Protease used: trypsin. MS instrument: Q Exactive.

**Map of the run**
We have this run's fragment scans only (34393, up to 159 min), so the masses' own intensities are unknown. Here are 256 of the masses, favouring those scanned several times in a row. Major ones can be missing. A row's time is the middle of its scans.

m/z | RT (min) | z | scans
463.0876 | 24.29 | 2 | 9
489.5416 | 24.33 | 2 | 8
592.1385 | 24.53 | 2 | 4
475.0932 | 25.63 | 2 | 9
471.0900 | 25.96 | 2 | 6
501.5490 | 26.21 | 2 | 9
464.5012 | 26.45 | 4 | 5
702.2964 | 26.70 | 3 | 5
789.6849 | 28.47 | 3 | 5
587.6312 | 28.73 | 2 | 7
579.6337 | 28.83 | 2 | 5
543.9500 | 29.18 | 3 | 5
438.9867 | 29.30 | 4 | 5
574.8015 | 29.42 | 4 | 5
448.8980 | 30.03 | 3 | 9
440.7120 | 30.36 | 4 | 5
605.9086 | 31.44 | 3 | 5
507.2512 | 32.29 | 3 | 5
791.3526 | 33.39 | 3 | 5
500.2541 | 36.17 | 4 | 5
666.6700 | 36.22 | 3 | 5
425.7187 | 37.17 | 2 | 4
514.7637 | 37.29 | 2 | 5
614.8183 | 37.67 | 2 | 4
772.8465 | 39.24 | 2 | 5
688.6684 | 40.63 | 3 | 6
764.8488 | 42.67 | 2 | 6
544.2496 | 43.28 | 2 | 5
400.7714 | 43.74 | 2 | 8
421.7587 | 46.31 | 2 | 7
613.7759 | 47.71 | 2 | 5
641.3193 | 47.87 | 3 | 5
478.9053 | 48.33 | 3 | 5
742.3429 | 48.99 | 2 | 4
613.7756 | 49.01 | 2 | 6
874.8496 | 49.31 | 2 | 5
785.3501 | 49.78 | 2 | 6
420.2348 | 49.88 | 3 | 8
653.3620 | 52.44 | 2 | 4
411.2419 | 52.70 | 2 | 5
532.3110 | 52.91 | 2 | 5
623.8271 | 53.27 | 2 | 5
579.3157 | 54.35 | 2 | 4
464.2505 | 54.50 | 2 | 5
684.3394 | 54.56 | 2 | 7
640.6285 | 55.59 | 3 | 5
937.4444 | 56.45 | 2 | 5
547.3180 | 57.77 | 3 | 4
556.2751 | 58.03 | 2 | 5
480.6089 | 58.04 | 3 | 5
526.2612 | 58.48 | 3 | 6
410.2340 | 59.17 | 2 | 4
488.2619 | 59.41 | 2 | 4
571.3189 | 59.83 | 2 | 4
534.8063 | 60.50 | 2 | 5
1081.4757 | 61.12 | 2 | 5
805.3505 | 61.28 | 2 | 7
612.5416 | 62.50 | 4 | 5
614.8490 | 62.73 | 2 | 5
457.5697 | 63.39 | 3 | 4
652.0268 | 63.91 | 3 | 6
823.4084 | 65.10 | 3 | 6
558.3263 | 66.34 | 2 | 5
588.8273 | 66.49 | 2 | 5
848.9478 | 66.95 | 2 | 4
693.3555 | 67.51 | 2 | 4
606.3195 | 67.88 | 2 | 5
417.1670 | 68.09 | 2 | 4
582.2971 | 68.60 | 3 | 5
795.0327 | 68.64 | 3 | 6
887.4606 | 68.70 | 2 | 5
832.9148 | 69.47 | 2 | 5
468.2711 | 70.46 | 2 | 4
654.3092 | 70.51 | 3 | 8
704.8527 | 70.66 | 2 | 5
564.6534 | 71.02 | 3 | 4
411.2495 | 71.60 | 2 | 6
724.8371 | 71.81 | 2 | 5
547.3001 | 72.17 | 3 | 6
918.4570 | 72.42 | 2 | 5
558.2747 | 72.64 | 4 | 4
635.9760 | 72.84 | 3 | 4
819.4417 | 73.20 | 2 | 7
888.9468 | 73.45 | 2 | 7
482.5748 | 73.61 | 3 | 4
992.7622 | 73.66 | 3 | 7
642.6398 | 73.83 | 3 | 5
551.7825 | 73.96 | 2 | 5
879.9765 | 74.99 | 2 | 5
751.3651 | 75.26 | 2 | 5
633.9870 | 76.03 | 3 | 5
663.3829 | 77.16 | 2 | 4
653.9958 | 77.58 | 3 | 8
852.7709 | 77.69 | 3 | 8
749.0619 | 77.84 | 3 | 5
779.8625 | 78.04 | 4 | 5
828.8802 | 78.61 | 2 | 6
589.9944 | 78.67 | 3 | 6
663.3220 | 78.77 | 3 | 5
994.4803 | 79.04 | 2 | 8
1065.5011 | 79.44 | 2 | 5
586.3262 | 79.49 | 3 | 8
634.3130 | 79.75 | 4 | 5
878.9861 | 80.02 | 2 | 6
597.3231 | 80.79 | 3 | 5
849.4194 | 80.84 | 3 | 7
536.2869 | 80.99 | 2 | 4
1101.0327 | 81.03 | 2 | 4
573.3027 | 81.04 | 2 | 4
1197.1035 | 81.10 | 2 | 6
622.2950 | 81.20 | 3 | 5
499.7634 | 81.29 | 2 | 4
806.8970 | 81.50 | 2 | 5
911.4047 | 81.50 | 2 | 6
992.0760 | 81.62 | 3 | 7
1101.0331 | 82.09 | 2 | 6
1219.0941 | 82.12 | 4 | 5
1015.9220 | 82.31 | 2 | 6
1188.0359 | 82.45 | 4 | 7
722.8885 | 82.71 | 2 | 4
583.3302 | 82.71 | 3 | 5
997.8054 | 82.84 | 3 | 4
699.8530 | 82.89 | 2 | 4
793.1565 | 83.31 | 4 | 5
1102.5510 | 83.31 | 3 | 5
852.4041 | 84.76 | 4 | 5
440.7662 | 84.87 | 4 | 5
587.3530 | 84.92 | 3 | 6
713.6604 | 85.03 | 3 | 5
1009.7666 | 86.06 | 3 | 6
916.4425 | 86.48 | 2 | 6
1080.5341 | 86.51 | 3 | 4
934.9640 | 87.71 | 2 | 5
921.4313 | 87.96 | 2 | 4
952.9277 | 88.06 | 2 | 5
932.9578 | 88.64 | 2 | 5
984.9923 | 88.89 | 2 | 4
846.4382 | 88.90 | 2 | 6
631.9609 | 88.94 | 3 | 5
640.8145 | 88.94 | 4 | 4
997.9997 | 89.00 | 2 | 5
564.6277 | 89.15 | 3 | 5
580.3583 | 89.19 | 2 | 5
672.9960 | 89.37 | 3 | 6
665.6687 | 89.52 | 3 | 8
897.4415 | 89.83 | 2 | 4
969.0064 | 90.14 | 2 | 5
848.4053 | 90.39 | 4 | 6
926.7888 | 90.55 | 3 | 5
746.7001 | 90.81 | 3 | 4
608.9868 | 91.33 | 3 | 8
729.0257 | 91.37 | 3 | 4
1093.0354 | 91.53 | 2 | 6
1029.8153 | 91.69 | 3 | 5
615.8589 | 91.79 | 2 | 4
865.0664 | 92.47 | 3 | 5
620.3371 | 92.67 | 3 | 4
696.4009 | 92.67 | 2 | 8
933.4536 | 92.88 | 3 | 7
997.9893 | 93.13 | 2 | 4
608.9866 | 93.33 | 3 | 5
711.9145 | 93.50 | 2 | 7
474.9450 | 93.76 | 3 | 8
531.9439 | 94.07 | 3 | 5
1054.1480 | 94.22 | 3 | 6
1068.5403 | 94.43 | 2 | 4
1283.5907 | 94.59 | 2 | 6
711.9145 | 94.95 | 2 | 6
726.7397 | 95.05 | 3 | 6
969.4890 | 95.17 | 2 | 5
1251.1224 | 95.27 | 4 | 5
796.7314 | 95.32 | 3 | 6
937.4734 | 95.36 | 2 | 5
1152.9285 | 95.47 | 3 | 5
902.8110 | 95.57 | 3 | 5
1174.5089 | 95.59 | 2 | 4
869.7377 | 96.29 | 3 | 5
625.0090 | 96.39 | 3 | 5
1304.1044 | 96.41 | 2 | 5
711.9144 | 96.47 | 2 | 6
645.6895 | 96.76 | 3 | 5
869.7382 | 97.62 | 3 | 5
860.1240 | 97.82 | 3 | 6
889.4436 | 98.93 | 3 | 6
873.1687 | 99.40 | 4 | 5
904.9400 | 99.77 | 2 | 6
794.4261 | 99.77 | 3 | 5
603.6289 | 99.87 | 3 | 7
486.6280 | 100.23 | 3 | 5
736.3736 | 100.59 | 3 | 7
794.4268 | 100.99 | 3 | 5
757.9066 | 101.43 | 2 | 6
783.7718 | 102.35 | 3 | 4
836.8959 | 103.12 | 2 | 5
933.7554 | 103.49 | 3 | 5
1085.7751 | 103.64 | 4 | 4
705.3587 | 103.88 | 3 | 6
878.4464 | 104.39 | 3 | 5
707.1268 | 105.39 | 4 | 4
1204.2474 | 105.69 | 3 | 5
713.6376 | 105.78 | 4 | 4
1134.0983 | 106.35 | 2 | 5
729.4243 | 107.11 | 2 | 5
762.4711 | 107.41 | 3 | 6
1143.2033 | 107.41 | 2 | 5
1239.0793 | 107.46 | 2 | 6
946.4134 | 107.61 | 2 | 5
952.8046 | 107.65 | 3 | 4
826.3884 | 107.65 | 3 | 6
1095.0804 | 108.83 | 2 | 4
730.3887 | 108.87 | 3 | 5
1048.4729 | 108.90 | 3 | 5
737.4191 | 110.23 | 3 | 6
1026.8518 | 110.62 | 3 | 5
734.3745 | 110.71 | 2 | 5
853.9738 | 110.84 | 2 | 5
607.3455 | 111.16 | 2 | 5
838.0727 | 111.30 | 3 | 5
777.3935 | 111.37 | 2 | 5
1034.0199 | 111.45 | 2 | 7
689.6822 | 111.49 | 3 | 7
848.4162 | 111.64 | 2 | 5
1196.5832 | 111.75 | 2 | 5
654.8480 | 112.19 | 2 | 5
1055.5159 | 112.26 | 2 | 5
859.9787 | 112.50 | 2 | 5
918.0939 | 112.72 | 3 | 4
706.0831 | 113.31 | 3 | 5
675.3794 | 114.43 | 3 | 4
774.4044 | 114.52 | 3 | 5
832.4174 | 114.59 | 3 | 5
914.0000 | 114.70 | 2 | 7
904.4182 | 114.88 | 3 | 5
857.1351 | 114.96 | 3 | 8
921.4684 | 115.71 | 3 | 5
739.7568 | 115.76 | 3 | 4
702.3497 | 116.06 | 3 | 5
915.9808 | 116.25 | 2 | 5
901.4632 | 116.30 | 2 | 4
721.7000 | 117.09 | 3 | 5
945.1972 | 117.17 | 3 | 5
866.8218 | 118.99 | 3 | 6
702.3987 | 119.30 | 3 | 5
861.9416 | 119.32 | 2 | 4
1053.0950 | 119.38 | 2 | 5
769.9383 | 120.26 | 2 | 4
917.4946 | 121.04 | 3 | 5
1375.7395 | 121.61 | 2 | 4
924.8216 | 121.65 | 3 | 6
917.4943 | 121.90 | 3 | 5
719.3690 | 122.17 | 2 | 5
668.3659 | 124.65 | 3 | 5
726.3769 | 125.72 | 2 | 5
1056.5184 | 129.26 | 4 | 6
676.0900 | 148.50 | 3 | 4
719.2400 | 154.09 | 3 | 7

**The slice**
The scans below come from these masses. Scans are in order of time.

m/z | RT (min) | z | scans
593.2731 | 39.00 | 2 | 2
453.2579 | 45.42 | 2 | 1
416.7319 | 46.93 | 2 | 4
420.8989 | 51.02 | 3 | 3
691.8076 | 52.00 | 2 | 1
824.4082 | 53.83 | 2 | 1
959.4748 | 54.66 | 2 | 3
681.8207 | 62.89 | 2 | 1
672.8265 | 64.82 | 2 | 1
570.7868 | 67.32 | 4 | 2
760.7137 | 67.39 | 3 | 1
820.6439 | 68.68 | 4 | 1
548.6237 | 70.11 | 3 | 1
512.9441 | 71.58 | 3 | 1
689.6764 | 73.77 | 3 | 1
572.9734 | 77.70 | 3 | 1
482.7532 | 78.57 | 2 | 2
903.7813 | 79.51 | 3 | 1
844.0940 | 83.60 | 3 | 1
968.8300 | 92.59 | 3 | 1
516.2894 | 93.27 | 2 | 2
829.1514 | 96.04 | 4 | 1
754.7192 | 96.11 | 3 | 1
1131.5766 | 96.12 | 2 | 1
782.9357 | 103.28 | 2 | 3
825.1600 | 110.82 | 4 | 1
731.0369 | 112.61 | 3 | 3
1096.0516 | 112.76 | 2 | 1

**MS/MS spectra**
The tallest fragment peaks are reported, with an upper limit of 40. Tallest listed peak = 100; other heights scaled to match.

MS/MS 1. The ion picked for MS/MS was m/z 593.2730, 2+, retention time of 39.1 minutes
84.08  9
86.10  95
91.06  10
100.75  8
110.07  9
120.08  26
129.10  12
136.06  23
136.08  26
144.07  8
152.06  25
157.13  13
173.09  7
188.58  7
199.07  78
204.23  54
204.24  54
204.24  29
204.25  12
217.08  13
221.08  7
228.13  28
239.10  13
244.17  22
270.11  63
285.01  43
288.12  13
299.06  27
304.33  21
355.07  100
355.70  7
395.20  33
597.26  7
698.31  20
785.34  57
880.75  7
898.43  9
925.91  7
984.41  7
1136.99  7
Ion assignments:
395.20 y3
597.26 y5
698.31 y6
785.34 y7
898.43 y8
217.08 b2
288.12 b3
199.07 b2-H2O
270.11 b3-H2O
173.09 int(TA)
86.10 imm. L/I
136.08 imm. Y
First choice: DTALSTSDYGR
Est. probability: 0.99

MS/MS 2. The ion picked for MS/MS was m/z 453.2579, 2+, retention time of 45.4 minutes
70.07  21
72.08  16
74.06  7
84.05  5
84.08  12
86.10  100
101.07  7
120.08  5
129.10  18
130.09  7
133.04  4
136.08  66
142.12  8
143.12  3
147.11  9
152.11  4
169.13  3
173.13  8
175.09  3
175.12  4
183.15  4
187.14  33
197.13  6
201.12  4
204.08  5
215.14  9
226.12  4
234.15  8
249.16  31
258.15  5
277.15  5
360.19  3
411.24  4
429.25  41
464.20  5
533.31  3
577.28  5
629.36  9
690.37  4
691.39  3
Ion assignments:
147.11 y1
234.15 y2
464.20 y4
577.28 y5
690.37 y6
215.14 b2
129.10 y1-H2O
130.09 y1-NH3
197.13 b2-H2O
187.14 a2
74.06 imm. T
84.08 imm. K-NH3
86.10 imm. L/I
First choice: LTIIDDSK at M+1
Est. probability: 0.75

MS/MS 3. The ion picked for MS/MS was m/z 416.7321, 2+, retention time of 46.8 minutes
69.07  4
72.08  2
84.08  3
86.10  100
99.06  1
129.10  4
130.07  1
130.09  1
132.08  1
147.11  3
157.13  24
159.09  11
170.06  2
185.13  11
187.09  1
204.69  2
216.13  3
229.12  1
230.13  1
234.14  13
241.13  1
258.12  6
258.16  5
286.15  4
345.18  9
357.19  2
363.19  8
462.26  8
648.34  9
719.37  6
Ion assignments:
147.11 y1
234.14 y2
363.19 y3
462.26 y4
648.34 y5
719.37 y6
185.13 b2
129.10 y1-H2O
130.09 y1-NH3
216.13 y2-H2O
345.18 y3-H2O
157.13 a2
229.12 int(VE)
230.13 int(AW-CO)
258.12 int(AW)
258.16 int(WV-CO)
286.15 int(WV)
357.19 int(AWV)
72.08 imm. V
84.08 imm. K-NH3
86.10 imm. L/I
159.09 imm. W
First choice: IAWVESK
Est. probability: 0.99

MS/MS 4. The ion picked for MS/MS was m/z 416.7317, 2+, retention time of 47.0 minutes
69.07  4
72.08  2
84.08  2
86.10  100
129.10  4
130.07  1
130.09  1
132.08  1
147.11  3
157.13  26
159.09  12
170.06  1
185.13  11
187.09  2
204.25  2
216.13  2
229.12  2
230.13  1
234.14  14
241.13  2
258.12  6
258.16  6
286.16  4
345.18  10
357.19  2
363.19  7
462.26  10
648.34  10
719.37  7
The same precursor as scan 3 and at about the same time. Recurring here: scan 3's b2, y1, y2, y3, y4, y5 and y6.
Ion assignments:
147.11 y1
234.14 y2
363.19 y3
462.26 y4
648.34 y5
719.37 y6
185.13 b2
129.10 y1-H2O
130.09 y1-NH3
216.13 y2-H2O
345.18 y3-H2O
157.13 a2
229.12 int(VE)
230.13 int(AW-CO)
258.12 int(AW)
258.16 int(WV-CO)
286.16 int(WV)
357.19 int(AWV)
72.08 imm. V
84.08 imm. K-NH3
86.10 imm. L/I
159.09 imm. W
First choice: IAWVESK
Est. probability: 0.99

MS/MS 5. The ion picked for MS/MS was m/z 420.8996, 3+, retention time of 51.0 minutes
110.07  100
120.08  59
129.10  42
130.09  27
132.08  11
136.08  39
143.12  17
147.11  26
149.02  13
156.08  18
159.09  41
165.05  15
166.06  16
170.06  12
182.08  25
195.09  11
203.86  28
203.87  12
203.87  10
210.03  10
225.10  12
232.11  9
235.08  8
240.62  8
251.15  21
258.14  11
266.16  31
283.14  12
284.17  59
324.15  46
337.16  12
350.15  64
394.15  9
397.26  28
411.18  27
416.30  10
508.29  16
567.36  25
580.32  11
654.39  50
Ion assignments:
147.11 y1
284.17 y2
397.26 y3
567.36 y5
654.39 y6
324.15 b2
411.18 b3
129.10 y1-H2O
130.09 y1-NH3
266.16 y2-H2O
225.10 int(HS)
251.15 int(IH)
258.14 int(SGI)
110.07 imm. H
159.09 imm. W
First choice: WHSPVSGIIHK
Est. probability: 0.99

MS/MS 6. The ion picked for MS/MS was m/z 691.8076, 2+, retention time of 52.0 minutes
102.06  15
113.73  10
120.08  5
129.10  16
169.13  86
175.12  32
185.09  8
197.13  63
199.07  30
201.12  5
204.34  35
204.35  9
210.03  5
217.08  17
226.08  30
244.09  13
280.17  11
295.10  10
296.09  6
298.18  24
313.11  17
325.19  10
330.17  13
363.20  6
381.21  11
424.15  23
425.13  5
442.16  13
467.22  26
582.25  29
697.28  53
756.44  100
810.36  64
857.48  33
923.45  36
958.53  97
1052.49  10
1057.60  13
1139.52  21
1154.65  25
Ion assignments:
175.12 y1
467.22 y3
582.25 y4
697.28 y5
810.36 y6
923.45 y7
1052.49 y8
1139.52 y9
244.09 b2
226.08 b2-H2O
313.11 b3-H2O
442.16 b4-H2O
102.06 a1
330.17 int(SEL)
First choice: ENSELIDDYER
Est. probability: 0.99

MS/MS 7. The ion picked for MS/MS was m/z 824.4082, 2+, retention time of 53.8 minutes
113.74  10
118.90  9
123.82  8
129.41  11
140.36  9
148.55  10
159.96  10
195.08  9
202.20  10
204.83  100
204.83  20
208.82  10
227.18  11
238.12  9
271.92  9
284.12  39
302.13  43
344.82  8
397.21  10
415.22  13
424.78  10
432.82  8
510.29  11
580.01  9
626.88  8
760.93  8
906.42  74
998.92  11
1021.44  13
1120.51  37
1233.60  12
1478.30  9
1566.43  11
Ion assignments:
906.42 y9
1021.44 y10
1120.51 y11
1233.60 y12
302.13 b3
415.22 b4
284.12 b3-H2O
397.21 b4-H2O
510.29 b5-H2O
227.18 int(LL)
First choice: ETALLVDPENSSSASK
Est. probability: 0.90

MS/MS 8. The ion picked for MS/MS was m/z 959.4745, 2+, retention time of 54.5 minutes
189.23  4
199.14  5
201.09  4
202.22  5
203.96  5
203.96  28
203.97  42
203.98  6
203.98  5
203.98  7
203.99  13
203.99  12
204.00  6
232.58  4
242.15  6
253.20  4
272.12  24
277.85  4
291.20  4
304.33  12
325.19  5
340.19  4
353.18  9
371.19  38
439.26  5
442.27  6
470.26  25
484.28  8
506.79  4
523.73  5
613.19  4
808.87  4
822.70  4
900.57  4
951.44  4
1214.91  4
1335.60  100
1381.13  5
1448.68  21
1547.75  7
Ion assignments:
951.44 y9
1335.60 y13
1448.68 y14
1547.75 y15
201.09 b2
272.12 b3
371.19 b4
470.26 b5
353.18 b4-H2O
442.27 a5
199.14 int(VV)
242.15 int(AAV)
First choice: EAAVVLPATDEGSSSVTER
Est. probability: 0.90

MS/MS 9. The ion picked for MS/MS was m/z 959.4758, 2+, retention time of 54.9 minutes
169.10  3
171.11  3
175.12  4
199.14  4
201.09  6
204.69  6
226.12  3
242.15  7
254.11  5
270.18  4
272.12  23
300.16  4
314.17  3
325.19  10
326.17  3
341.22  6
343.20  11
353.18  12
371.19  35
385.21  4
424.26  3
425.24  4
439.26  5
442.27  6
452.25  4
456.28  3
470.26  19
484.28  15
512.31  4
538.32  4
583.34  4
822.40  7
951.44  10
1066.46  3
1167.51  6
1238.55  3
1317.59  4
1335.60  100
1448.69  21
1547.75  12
The same precursor as scan 8 and at about the same time. Shared peaks include that scan's b2, b3, b4, b5, y9, y13, y14 and y15.
Ion assignments:
175.12 y1
822.40 y8
951.44 y9
1066.46 y10
1167.51 y11
1238.55 y12
1335.60 y13
1448.69 y14
1547.75 y15
201.09 b2
272.12 b3
371.19 b4
470.26 b5
583.34 b6
1317.59 y13-H2O
254.11 b3-H2O
353.18 b4-H2O
452.25 b5-H2O
343.20 a4
442.27 a5
169.10 int(PA)
171.11 int(AV)
199.14 int(VV)
242.15 int(AAV)
270.18 int(AVV)
341.22 int(AAVV)
First choice: EAAVVLPATDEGSSSVTER
Est. probability: 0.99

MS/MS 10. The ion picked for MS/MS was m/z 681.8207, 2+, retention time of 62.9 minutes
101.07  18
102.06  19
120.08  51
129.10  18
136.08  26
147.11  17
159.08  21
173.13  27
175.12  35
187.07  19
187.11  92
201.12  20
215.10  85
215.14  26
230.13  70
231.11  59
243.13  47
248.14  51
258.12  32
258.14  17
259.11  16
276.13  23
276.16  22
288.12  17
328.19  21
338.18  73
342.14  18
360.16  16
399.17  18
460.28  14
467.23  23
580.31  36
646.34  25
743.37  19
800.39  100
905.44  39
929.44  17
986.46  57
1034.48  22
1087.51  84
Ion assignments:
175.12 y1
338.18 y2
467.23 y3
580.31 y4
743.37 y5
800.39 y6
929.44 y7
986.46 y8
1087.51 y9
276.13 b2
258.12 b2-H2O
259.11 b2-NH3
360.16 b3-NH3
101.07 a1
248.14 a2
159.08 int(TG)
187.07 int(GE)
215.14 int(LE-CO)
243.13 int(LE)
288.12 int(TGE)
102.06 imm. E
120.08 imm. F
136.08 imm. Y
First choice: QFTGEGYLEYR
Est. probability: 0.99

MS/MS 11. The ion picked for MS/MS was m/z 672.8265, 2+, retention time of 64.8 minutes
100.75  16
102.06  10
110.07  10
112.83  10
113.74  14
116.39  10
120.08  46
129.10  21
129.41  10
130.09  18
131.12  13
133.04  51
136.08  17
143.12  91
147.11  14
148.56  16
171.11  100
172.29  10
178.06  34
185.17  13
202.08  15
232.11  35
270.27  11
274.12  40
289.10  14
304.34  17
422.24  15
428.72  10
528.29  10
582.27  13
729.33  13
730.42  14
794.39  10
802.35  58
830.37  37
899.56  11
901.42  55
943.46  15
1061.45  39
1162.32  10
Ion assignments:
147.11 y1
422.24 y4
582.27 y5
802.35 y7
901.42 y8
1061.45 y9
171.11 b2
129.10 y1-H2O
130.09 y1-NH3
143.12 a2
274.12 int(IC[+57.0215])
289.10 int(C[+57.0215]AG)
120.08 imm. F
133.04 imm. C(cam)
136.08 imm. Y
First choice: AVIC[+57.0215]VGYC[+57.0215]AGFK
Est. probability: 0.99

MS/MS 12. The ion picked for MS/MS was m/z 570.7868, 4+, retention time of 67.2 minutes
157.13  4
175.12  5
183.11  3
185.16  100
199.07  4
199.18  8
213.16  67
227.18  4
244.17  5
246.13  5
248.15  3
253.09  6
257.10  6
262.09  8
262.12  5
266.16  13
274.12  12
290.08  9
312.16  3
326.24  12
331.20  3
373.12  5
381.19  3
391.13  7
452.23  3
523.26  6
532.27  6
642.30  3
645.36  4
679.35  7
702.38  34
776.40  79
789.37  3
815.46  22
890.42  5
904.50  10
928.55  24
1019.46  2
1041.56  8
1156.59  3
Ion assignments:
175.12 y1
452.23 y3
523.26 y4
679.35 y6
776.40 y7
904.50 y8
1041.56 y9
1156.59 y10
213.16 b2
326.24 b3
185.16 a2
246.13 int(LC[+57.0215]-CO)
253.09 int(DH)
262.09 int(C[+57.0215]E-CO)
262.12 int(FN)
266.16 int(HK)
274.12 int(LC[+57.0215])
290.08 int(C[+57.0215]E)
373.12 int(C[+57.0215]ET-H2O)
381.19 int(DHK)
391.13 int(C[+57.0215]ET)
First choice: IVLC[+57.0215]ETFNFDHKPGVANYR
Est. probability: 0.99

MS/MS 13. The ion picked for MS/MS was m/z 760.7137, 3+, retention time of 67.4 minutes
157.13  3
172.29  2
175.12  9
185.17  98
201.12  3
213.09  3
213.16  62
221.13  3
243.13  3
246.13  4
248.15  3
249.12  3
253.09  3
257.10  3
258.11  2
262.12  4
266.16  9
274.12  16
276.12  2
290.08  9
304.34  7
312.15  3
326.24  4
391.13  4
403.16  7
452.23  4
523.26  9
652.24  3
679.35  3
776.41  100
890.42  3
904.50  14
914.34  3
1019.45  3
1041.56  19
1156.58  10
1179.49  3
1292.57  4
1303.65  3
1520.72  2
Same neutral mass as scan 12, at another charge and at about the same time. The peaks in common include that scan's y1, y3, y4, y6, y7, y8, y9 and y10.
Ion assignments:
175.12 y1
452.23 y3
523.26 y4
679.35 y6
776.41 y7
904.50 y8
1041.56 y9
1156.58 y10
1303.65 y11
213.16 b2
326.24 b3
185.17 a2
221.13 int(TF-CO)
246.13 int(LC[+57.0215]-CO)
249.12 int(TF)
253.09 int(DH)
262.12 int(FN)
266.16 int(HK)
274.12 int(LC[+57.0215])
290.08 int(C[+57.0215]E)
391.13 int(C[+57.0215]ET)
403.16 int(LC[+57.0215]E)
First choice: IVLC[+57.0215]ETFNFDHKPGVANYR
Est. probability: 0.99

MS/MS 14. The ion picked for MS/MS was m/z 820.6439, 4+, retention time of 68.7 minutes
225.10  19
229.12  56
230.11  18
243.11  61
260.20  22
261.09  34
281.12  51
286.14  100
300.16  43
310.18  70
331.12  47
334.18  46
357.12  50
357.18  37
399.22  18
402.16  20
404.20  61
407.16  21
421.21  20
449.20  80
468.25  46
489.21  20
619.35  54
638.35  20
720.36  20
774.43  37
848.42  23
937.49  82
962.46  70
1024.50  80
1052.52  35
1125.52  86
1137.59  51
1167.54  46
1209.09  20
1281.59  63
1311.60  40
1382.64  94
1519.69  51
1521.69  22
Ion assignments:
404.20 y3
774.43 y6
937.49 y7
1052.52 y8
1167.54 y9
1281.59 y10
1382.64 y11
1519.69 y12
1209.09 y21++
334.18 b3
449.20 b4
421.21 a4
286.14 int(GLD)
300.16 int(LDA)
331.12 int(TND)
357.18 int(GLDA)
402.16 int(DANT)
First choice: YGLDANTQSFTGHALALHTNDDYLTRPC[+57.0215]K
Est. probability: 0.90

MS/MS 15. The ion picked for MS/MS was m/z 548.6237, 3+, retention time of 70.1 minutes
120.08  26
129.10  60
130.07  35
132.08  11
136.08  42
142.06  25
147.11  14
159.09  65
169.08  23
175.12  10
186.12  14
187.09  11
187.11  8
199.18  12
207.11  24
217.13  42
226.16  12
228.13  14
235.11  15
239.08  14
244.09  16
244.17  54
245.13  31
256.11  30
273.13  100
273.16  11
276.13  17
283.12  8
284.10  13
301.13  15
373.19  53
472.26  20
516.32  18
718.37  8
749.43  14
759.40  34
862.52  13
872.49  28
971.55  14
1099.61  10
Ion assignments:
147.11 y1
244.17 y2
516.32 y5
759.40 y7
872.49 y8
971.55 y9
1099.61 y10
301.13 b2
129.10 y1-H2O
226.16 y2-H2O
283.12 b2-H2O
284.10 b2-NH3
273.13 a2
186.12 int(GK)
217.13 int(PF-CO)
228.13 int(QV)
244.09 int(NE)
245.13 int(PF)
273.16 int(SGK)
276.13 int(FQ)
373.19 int(PFQ)
472.26 int(PFQV)
120.08 imm. F
159.09 imm. W
First choice: NWPFQVINESGKPK
Est. probability: 0.99

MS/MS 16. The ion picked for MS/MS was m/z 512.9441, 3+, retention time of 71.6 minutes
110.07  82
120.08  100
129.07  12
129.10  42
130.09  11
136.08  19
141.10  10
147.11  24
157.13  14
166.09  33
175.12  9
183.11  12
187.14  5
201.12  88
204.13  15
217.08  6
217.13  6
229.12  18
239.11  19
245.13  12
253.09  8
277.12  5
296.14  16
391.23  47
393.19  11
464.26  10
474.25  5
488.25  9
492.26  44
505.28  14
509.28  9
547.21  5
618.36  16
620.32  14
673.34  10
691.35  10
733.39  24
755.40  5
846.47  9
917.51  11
Ion assignments:
147.11 y1
391.23 y3
505.28 y4
618.36 y5
733.39 y6
846.47 y7
917.51 y8
239.11 b2
296.14 b3
393.19 b4
492.26 b5
620.32 b6
691.35 b7
129.10 y1-H2O
130.09 y1-NH3
488.25 y4-NH3
474.25 b5-H2O
673.34 b7-H2O
464.26 a5
201.12 int(LD-CO)
217.13 int(PF-CO)
229.12 int(LD)
245.13 int(PF)
110.07 imm. H
120.08 imm. F
First choice: HTGPVQALDINPFK
Est. probability: 0.99

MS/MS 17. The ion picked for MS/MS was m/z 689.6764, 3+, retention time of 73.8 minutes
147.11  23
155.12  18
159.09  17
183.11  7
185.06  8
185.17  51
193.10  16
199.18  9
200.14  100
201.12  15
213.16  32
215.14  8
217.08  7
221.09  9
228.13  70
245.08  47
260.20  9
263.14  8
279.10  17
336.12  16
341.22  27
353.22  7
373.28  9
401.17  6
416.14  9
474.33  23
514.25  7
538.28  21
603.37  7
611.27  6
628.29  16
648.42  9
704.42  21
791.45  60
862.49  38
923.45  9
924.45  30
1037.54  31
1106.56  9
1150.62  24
Ion assignments:
147.11 y1
260.20 y2
373.28 y3
474.33 y4
603.37 y5
704.42 y6
791.45 y7
862.49 y8
1106.56 y10
213.16 b2
628.29 b6
611.27 b6-NH3
185.17 a2
336.12 int(GYD)
401.17 int(DDLG)
416.14 int(ANDD)
First choice: IVANDDLGYDEASTETLLK
Est. probability: 0.99

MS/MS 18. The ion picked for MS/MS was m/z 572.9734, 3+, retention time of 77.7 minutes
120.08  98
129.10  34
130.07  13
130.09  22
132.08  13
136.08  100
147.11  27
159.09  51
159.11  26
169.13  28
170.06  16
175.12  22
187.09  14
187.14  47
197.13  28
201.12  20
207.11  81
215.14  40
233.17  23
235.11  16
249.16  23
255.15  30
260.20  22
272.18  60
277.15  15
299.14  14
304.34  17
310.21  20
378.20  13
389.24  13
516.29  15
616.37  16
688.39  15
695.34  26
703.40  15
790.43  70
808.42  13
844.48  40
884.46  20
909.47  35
Ion assignments:
147.11 y1
260.20 y2
389.24 y3
616.37 y5
703.40 y6
790.43 y7
215.14 b2
129.10 y1-H2O
130.09 y1-NH3
197.13 b2-H2O
310.21 b3-H2O
909.47 b8-H2O
187.14 a2
378.20 int(TLY)
136.08 imm. Y
First choice: ITLYYSSVSSNLELK
Est. probability: 0.99

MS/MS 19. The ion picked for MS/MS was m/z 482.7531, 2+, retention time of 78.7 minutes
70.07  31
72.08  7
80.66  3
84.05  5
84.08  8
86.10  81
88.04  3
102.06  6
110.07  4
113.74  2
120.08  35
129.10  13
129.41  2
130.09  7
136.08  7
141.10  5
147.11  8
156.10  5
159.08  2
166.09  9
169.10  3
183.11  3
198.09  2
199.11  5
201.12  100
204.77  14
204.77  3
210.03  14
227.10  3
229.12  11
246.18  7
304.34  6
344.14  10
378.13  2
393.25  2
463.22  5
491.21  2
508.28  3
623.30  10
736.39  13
Ion assignments:
147.11 y1
246.18 y2
393.25 y3
508.28 y4
623.30 y5
736.39 y6
229.12 b2
129.10 y1-H2O
130.09 y1-NH3
88.04 a1
201.12 a2
344.14 int(IDD)
378.13 int(DDF)
491.21 int(IDDF)
72.08 imm. V
84.08 imm. K-NH3
86.10 imm. L/I
120.08 imm. F
First choice: DIIDDFVK
Est. probability: 0.99

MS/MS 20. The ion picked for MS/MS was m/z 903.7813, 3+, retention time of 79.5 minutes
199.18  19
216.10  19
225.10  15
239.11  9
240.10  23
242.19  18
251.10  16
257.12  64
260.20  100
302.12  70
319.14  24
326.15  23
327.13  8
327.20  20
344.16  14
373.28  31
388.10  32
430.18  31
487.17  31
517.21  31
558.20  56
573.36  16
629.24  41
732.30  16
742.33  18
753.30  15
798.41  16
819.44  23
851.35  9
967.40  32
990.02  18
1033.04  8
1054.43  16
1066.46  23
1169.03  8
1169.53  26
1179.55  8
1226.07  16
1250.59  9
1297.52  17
Ion assignments:
260.20 y2
373.28 y3
573.36 y5
1033.04 y18++
302.12 b2
430.18 b3
517.21 b4
732.30 b6
1054.43 b9
1297.52 b11
1169.03 b20++
242.19 y2-H2O
851.35 b7-H2O
326.15 int(QQS-H2O)
344.16 int(QQS)
First choice: [+42.0106]-MQQSQSHGQNEIEALRQEAEILK
Est. probability: 0.90

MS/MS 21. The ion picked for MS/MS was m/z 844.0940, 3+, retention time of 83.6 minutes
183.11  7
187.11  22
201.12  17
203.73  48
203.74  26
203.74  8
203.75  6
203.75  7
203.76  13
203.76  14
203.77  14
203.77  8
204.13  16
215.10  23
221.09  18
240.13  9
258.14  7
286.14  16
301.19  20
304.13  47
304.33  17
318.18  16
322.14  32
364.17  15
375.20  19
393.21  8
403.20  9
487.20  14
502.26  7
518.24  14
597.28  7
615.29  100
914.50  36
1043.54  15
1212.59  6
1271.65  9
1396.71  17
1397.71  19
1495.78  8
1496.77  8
Ion assignments:
204.13 y2
364.17 y3
518.24 y5
615.29 y6
221.09 b2
322.14 b3
187.11 y2-NH3
304.13 b3-H2O
403.20 b4-H2O
502.26 b5-H2O
240.13 int(GTV-H2O)
258.14 int(GTV)
First choice: YGTVVALEIPRPVEDFEPPGC[+57.0215]GK
Est. probability: 0.90

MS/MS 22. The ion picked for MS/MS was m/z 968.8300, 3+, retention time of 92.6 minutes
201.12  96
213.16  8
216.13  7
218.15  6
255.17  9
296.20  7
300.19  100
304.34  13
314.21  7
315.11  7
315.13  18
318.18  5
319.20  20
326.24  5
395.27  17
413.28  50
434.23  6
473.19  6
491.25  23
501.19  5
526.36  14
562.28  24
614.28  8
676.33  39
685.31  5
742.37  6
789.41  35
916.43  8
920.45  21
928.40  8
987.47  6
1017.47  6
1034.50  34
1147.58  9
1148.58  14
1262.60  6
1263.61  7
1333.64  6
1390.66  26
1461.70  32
Ion assignments:
218.15 y2
319.20 y3
434.23 y4
491.25 y5
562.28 y6
676.33 y7
789.41 y8
920.45 y9
1034.50 y10
1147.58 y11
1262.60 y12
1333.64 y13
1390.66 y14
1461.70 y15
201.12 b2
300.19 b3
413.28 b4
526.36 b5
1017.47 y10-NH3
395.27 b4-H2O
213.16 int(IV)
216.13 int(SK)
296.20 int(LLS-H2O)
314.21 int(LLS)
315.11 int(PGC[+57.0215])
315.13 int(AGAD)
326.24 int(IVL)
501.19 int(PGC[+57.0215]W)
614.28 int(PGC[+57.0215]WI)
685.31 int(PGC[+57.0215]WIA)
1148.58 y11 13C
1263.61 y12 13C
First choice: SIVLLSSKPGC[+57.0215]WIAGADINMLNAGDTAK at M+2
Est. probability: 0.99

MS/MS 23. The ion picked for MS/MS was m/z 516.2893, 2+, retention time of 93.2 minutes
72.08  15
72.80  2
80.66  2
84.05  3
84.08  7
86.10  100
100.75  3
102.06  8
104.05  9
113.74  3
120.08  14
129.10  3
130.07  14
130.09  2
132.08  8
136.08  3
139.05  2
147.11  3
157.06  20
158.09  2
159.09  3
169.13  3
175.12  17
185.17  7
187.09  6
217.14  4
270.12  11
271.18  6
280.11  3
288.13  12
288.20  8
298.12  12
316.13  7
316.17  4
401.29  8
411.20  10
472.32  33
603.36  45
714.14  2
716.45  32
Ion assignments:
175.12 y1
288.20 y2
401.29 y3
472.32 y4
603.36 y5
716.45 y6
316.13 b2
158.09 y1-NH3
271.18 y2-NH3
298.12 b2-H2O
411.20 b3-H2O
102.06 a1
288.13 a2
316.17 int(LMA)
84.05 imm. E-H2O
86.10 imm. L/I
104.05 imm. M
159.09 imm. W
First choice: EWLMALIR
Est. probability: 0.99

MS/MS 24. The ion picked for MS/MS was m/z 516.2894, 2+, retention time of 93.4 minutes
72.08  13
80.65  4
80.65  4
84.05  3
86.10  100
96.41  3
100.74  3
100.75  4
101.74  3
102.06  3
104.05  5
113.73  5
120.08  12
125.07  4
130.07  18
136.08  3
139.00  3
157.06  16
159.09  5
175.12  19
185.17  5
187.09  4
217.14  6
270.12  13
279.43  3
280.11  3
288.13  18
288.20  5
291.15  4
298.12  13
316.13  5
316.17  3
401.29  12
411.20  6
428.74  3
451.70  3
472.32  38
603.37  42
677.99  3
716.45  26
The same precursor as scan 23 and at about the same time. The peaks in common include that scan's b2, y1, y2, y3, y4, y5 and y6.
Ion assignments:
175.12 y1
288.20 y2
401.29 y3
472.32 y4
603.37 y5
716.45 y6
316.13 b2
298.12 b2-H2O
411.20 b3-H2O
102.06 a1
288.13 a2
316.17 int(LMA)
84.05 imm. E-H2O
86.10 imm. L/I
104.05 imm. M
159.09 imm. W
First choice: EWLMALIR
Est. probability: 0.99

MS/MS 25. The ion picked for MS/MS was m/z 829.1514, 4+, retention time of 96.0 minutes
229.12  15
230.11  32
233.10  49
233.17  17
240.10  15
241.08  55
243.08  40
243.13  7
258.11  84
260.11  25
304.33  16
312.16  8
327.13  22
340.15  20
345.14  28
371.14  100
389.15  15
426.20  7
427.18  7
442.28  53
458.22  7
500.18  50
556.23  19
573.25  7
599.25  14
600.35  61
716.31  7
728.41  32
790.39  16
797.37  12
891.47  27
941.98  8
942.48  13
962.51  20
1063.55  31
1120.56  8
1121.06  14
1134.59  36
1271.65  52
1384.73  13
Ion assignments:
442.28 y4
600.35 y6
728.41 y7
891.47 y8
962.51 y9
1063.55 y10
1134.59 y11
1271.65 y12
1384.73 y13
941.98 y17++
1120.56 y20++
389.15 b3
243.08 b2-H2O
371.14 b3-H2O
500.18 b4-H2O
599.25 b5-H2O
233.10 a2
229.12 int(EV)
230.11 int(TQ)
240.10 int(QE-H2O)
243.13 int(LE)
258.11 int(QE)
260.11 int(MQ)
327.13 int(DTQ-H2O)
345.14 int(DTQ)
458.22 int(DTQL)
942.48 y17++ 13C
1121.06 y20++ 13C
First choice: EMQEVDTQLEEVVFDHLHATAYQGTPLGR
Est. probability: 0.90

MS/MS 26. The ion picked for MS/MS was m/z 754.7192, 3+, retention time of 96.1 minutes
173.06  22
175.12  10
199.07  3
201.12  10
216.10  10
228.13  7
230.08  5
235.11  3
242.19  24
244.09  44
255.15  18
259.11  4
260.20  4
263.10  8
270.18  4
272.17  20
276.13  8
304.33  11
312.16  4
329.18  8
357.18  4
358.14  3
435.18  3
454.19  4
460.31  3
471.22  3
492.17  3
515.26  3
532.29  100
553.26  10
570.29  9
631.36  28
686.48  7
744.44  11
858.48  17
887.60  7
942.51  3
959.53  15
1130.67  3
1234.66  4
Ion assignments:
175.12 y1
272.17 y2
532.29 y4
631.36 y5
744.44 y6
858.48 y7
959.53 y8
1234.66 y10
173.06 b2
244.09 b3
357.18 b4
471.22 b5
570.29 b6
255.15 y2-NH3
515.26 y4-NH3
942.51 y8-NH3
454.19 b5-NH3
553.26 b6-NH3
216.10 a3
329.18 a4
228.13 int(LN)
276.13 int(FQ)
First choice: DGALNVDITEFQTNLVPYPR
Est. probability: 0.50
Not ruled out: DGALNVDLTEFQTNLVPYPR [0.50]

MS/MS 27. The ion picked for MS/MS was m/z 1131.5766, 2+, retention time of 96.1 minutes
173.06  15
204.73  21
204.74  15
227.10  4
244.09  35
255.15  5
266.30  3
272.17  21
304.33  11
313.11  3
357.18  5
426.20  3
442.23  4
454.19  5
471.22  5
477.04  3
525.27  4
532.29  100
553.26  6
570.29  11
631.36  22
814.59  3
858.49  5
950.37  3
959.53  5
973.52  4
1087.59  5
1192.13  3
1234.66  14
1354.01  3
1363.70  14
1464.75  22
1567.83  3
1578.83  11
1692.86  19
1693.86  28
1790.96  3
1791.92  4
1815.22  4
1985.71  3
Ion assignments:
272.17 y2
532.29 y4
631.36 y5
858.49 y7
959.53 y8
1087.59 y9
1234.66 y10
1363.70 y11
1464.75 y12
1692.86 y14
1791.92 y15
173.06 b2
244.09 b3
357.18 b4
471.22 b5
570.29 b6
255.15 y2-NH3
454.19 b5-NH3
553.26 b6-NH3
442.23 int(LNVD)
1693.86 y14 13C
First choice: DGALNVDITEFQTNLVPYPR
Est. probability: 0.50
Not ruled out: DGALNVDLTEFQTNLVPYPR [0.50]

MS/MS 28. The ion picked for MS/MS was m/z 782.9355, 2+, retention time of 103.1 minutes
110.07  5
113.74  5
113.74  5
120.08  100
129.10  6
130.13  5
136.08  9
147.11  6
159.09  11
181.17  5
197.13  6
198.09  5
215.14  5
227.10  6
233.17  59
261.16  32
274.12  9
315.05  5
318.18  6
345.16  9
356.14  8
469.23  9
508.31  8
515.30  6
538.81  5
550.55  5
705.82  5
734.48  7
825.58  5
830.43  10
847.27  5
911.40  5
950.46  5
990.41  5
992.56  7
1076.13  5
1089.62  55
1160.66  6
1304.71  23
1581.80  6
Ion assignments:
147.11 y1
508.31 y4
734.48 y6
992.56 y8
1089.62 y9
1160.66 y10
1304.71 y12
261.16 b2
318.18 b3
129.10 y1-H2O
233.17 a2
197.13 int(IT-H2O)
215.14 int(IT)
227.10 int(PE)
356.14 int(PEE)
469.23 int(PEEI)
120.08 imm. F
First choice: LFGSAPEEIITFLK
Est. probability: 0.99

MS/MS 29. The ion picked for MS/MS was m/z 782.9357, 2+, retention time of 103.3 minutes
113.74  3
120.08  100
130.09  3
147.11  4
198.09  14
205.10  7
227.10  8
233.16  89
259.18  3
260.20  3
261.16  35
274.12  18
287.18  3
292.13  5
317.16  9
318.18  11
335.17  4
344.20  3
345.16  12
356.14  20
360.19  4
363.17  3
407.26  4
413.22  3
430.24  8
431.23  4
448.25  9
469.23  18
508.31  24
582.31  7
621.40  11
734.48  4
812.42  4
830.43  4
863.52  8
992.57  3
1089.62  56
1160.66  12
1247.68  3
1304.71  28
Same precursor as scan 28 and at about the same time. The peaks in common include that scan's b3, y1, y4, y6, y8, y9, y10 and y12.
Ion assignments:
147.11 y1
260.20 y2
407.26 y3
508.31 y4
621.40 y5
734.48 y6
863.52 y7
992.57 y8
1089.62 y9
1160.66 y10
1247.68 y11
1304.71 y12
261.16 b2
318.18 b3
130.09 y1-NH3
233.16 a2
205.10 int(FG)
227.10 int(PE)
274.12 int(FGS-H2O)
292.13 int(FGS)
356.14 int(PEE)
363.17 int(FGSA)
469.23 int(PEEI)
582.31 int(PEEII)
120.08 imm. F
First choice: LFGSAPEEIITFLK
Est. probability: 0.99

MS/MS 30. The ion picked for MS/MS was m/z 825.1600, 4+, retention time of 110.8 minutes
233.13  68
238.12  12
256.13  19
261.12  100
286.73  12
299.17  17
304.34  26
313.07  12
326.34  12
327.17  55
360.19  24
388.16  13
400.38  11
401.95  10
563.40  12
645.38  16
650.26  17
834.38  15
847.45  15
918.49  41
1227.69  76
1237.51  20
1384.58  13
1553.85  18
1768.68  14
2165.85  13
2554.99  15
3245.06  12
Ion assignments: -
First choice: unassigned

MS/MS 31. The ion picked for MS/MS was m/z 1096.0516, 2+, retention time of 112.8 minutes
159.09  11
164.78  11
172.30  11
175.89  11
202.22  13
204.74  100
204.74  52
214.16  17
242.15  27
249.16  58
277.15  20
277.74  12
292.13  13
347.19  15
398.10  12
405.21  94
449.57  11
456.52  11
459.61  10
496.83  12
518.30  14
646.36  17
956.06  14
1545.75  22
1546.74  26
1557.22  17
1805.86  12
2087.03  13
Ion assignments:
347.19 y3
277.15 b2
405.21 b3
518.30 b4
646.36 b5
1545.75 b13
249.16 a2
159.09 imm. W
1546.74 b13 13C
First choice: LYQLQGEIDDLEQWIAEK
Est. probability: 0.90

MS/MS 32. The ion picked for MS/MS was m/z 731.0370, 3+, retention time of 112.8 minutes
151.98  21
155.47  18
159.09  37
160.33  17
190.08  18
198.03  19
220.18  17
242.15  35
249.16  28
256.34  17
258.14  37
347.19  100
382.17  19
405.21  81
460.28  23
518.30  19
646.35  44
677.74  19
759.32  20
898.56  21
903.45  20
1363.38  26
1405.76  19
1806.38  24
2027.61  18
Same neutral mass as scan 31, in a different charge state and at about the same time. Recurring here: scan 31's b3, b4, b5 and y3.
Ion assignments:
347.19 y3
460.28 y4
903.45 y7
405.21 b3
518.30 b4
646.35 b5
258.14 y2-H2O
249.16 a2
242.15 int(QL)
159.09 imm. W
First choice: LYQLQGEIDDLEQWIAEK
Est. probability: 0.90

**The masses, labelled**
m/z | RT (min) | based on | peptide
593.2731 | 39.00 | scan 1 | DTALSTSDYGR
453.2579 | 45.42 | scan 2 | LTIIDDSK at M+1 (uncertain)
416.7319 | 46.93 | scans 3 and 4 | IAWVESK
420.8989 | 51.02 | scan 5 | WHSPVSGIIHK
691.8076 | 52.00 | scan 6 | ENSELIDDYER
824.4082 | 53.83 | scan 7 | ETALLVDPENSSSASK
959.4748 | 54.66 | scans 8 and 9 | EAAVVLPATDEGSSSVTER
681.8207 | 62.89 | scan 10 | QFTGEGYLEYR
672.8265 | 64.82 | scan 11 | AVIC[+57.0215]VGYC[+57.0215]AGFK
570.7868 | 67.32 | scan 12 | IVLC[+57.0215]ETFNFDHKPGVANYR
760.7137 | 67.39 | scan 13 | IVLC[+57.0215]ETFNFDHKPGVANYR
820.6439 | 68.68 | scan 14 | YGLDANTQSFTGHALALHTNDDYLTRPC[+57.0215]K
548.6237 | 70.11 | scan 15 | NWPFQVINESGKPK
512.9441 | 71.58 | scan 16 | HTGPVQALDINPFK
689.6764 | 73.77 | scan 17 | IVANDDLGYDEASTETLLK
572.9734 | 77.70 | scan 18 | ITLYYSSVSSNLELK
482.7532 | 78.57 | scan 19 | DIIDDFVK
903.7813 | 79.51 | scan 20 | [+42.0106]-MQQSQSHGQNEIEALRQEAEILK
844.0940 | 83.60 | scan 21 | YGTVVALEIPRPVEDFEPPGC[+57.0215]GK
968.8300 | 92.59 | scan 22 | SIVLLSSKPGC[+57.0215]WIAGADINMLNAGDTAK at M+2
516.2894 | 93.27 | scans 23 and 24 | EWLMALIR
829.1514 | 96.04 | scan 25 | EMQEVDTQLEEVVFDHLHATAYQGTPLGR
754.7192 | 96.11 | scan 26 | DGALNVDITEFQTNLVPYPR (I or L uncertain)
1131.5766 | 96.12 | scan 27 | DGALNVDITEFQTNLVPYPR (I or L uncertain)
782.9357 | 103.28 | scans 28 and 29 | LFGSAPEEIITFLK
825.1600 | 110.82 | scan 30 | unknown
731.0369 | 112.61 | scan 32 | LYQLQGEIDDLEQWIAEK
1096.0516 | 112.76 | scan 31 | LYQLQGEIDDLEQWIAEK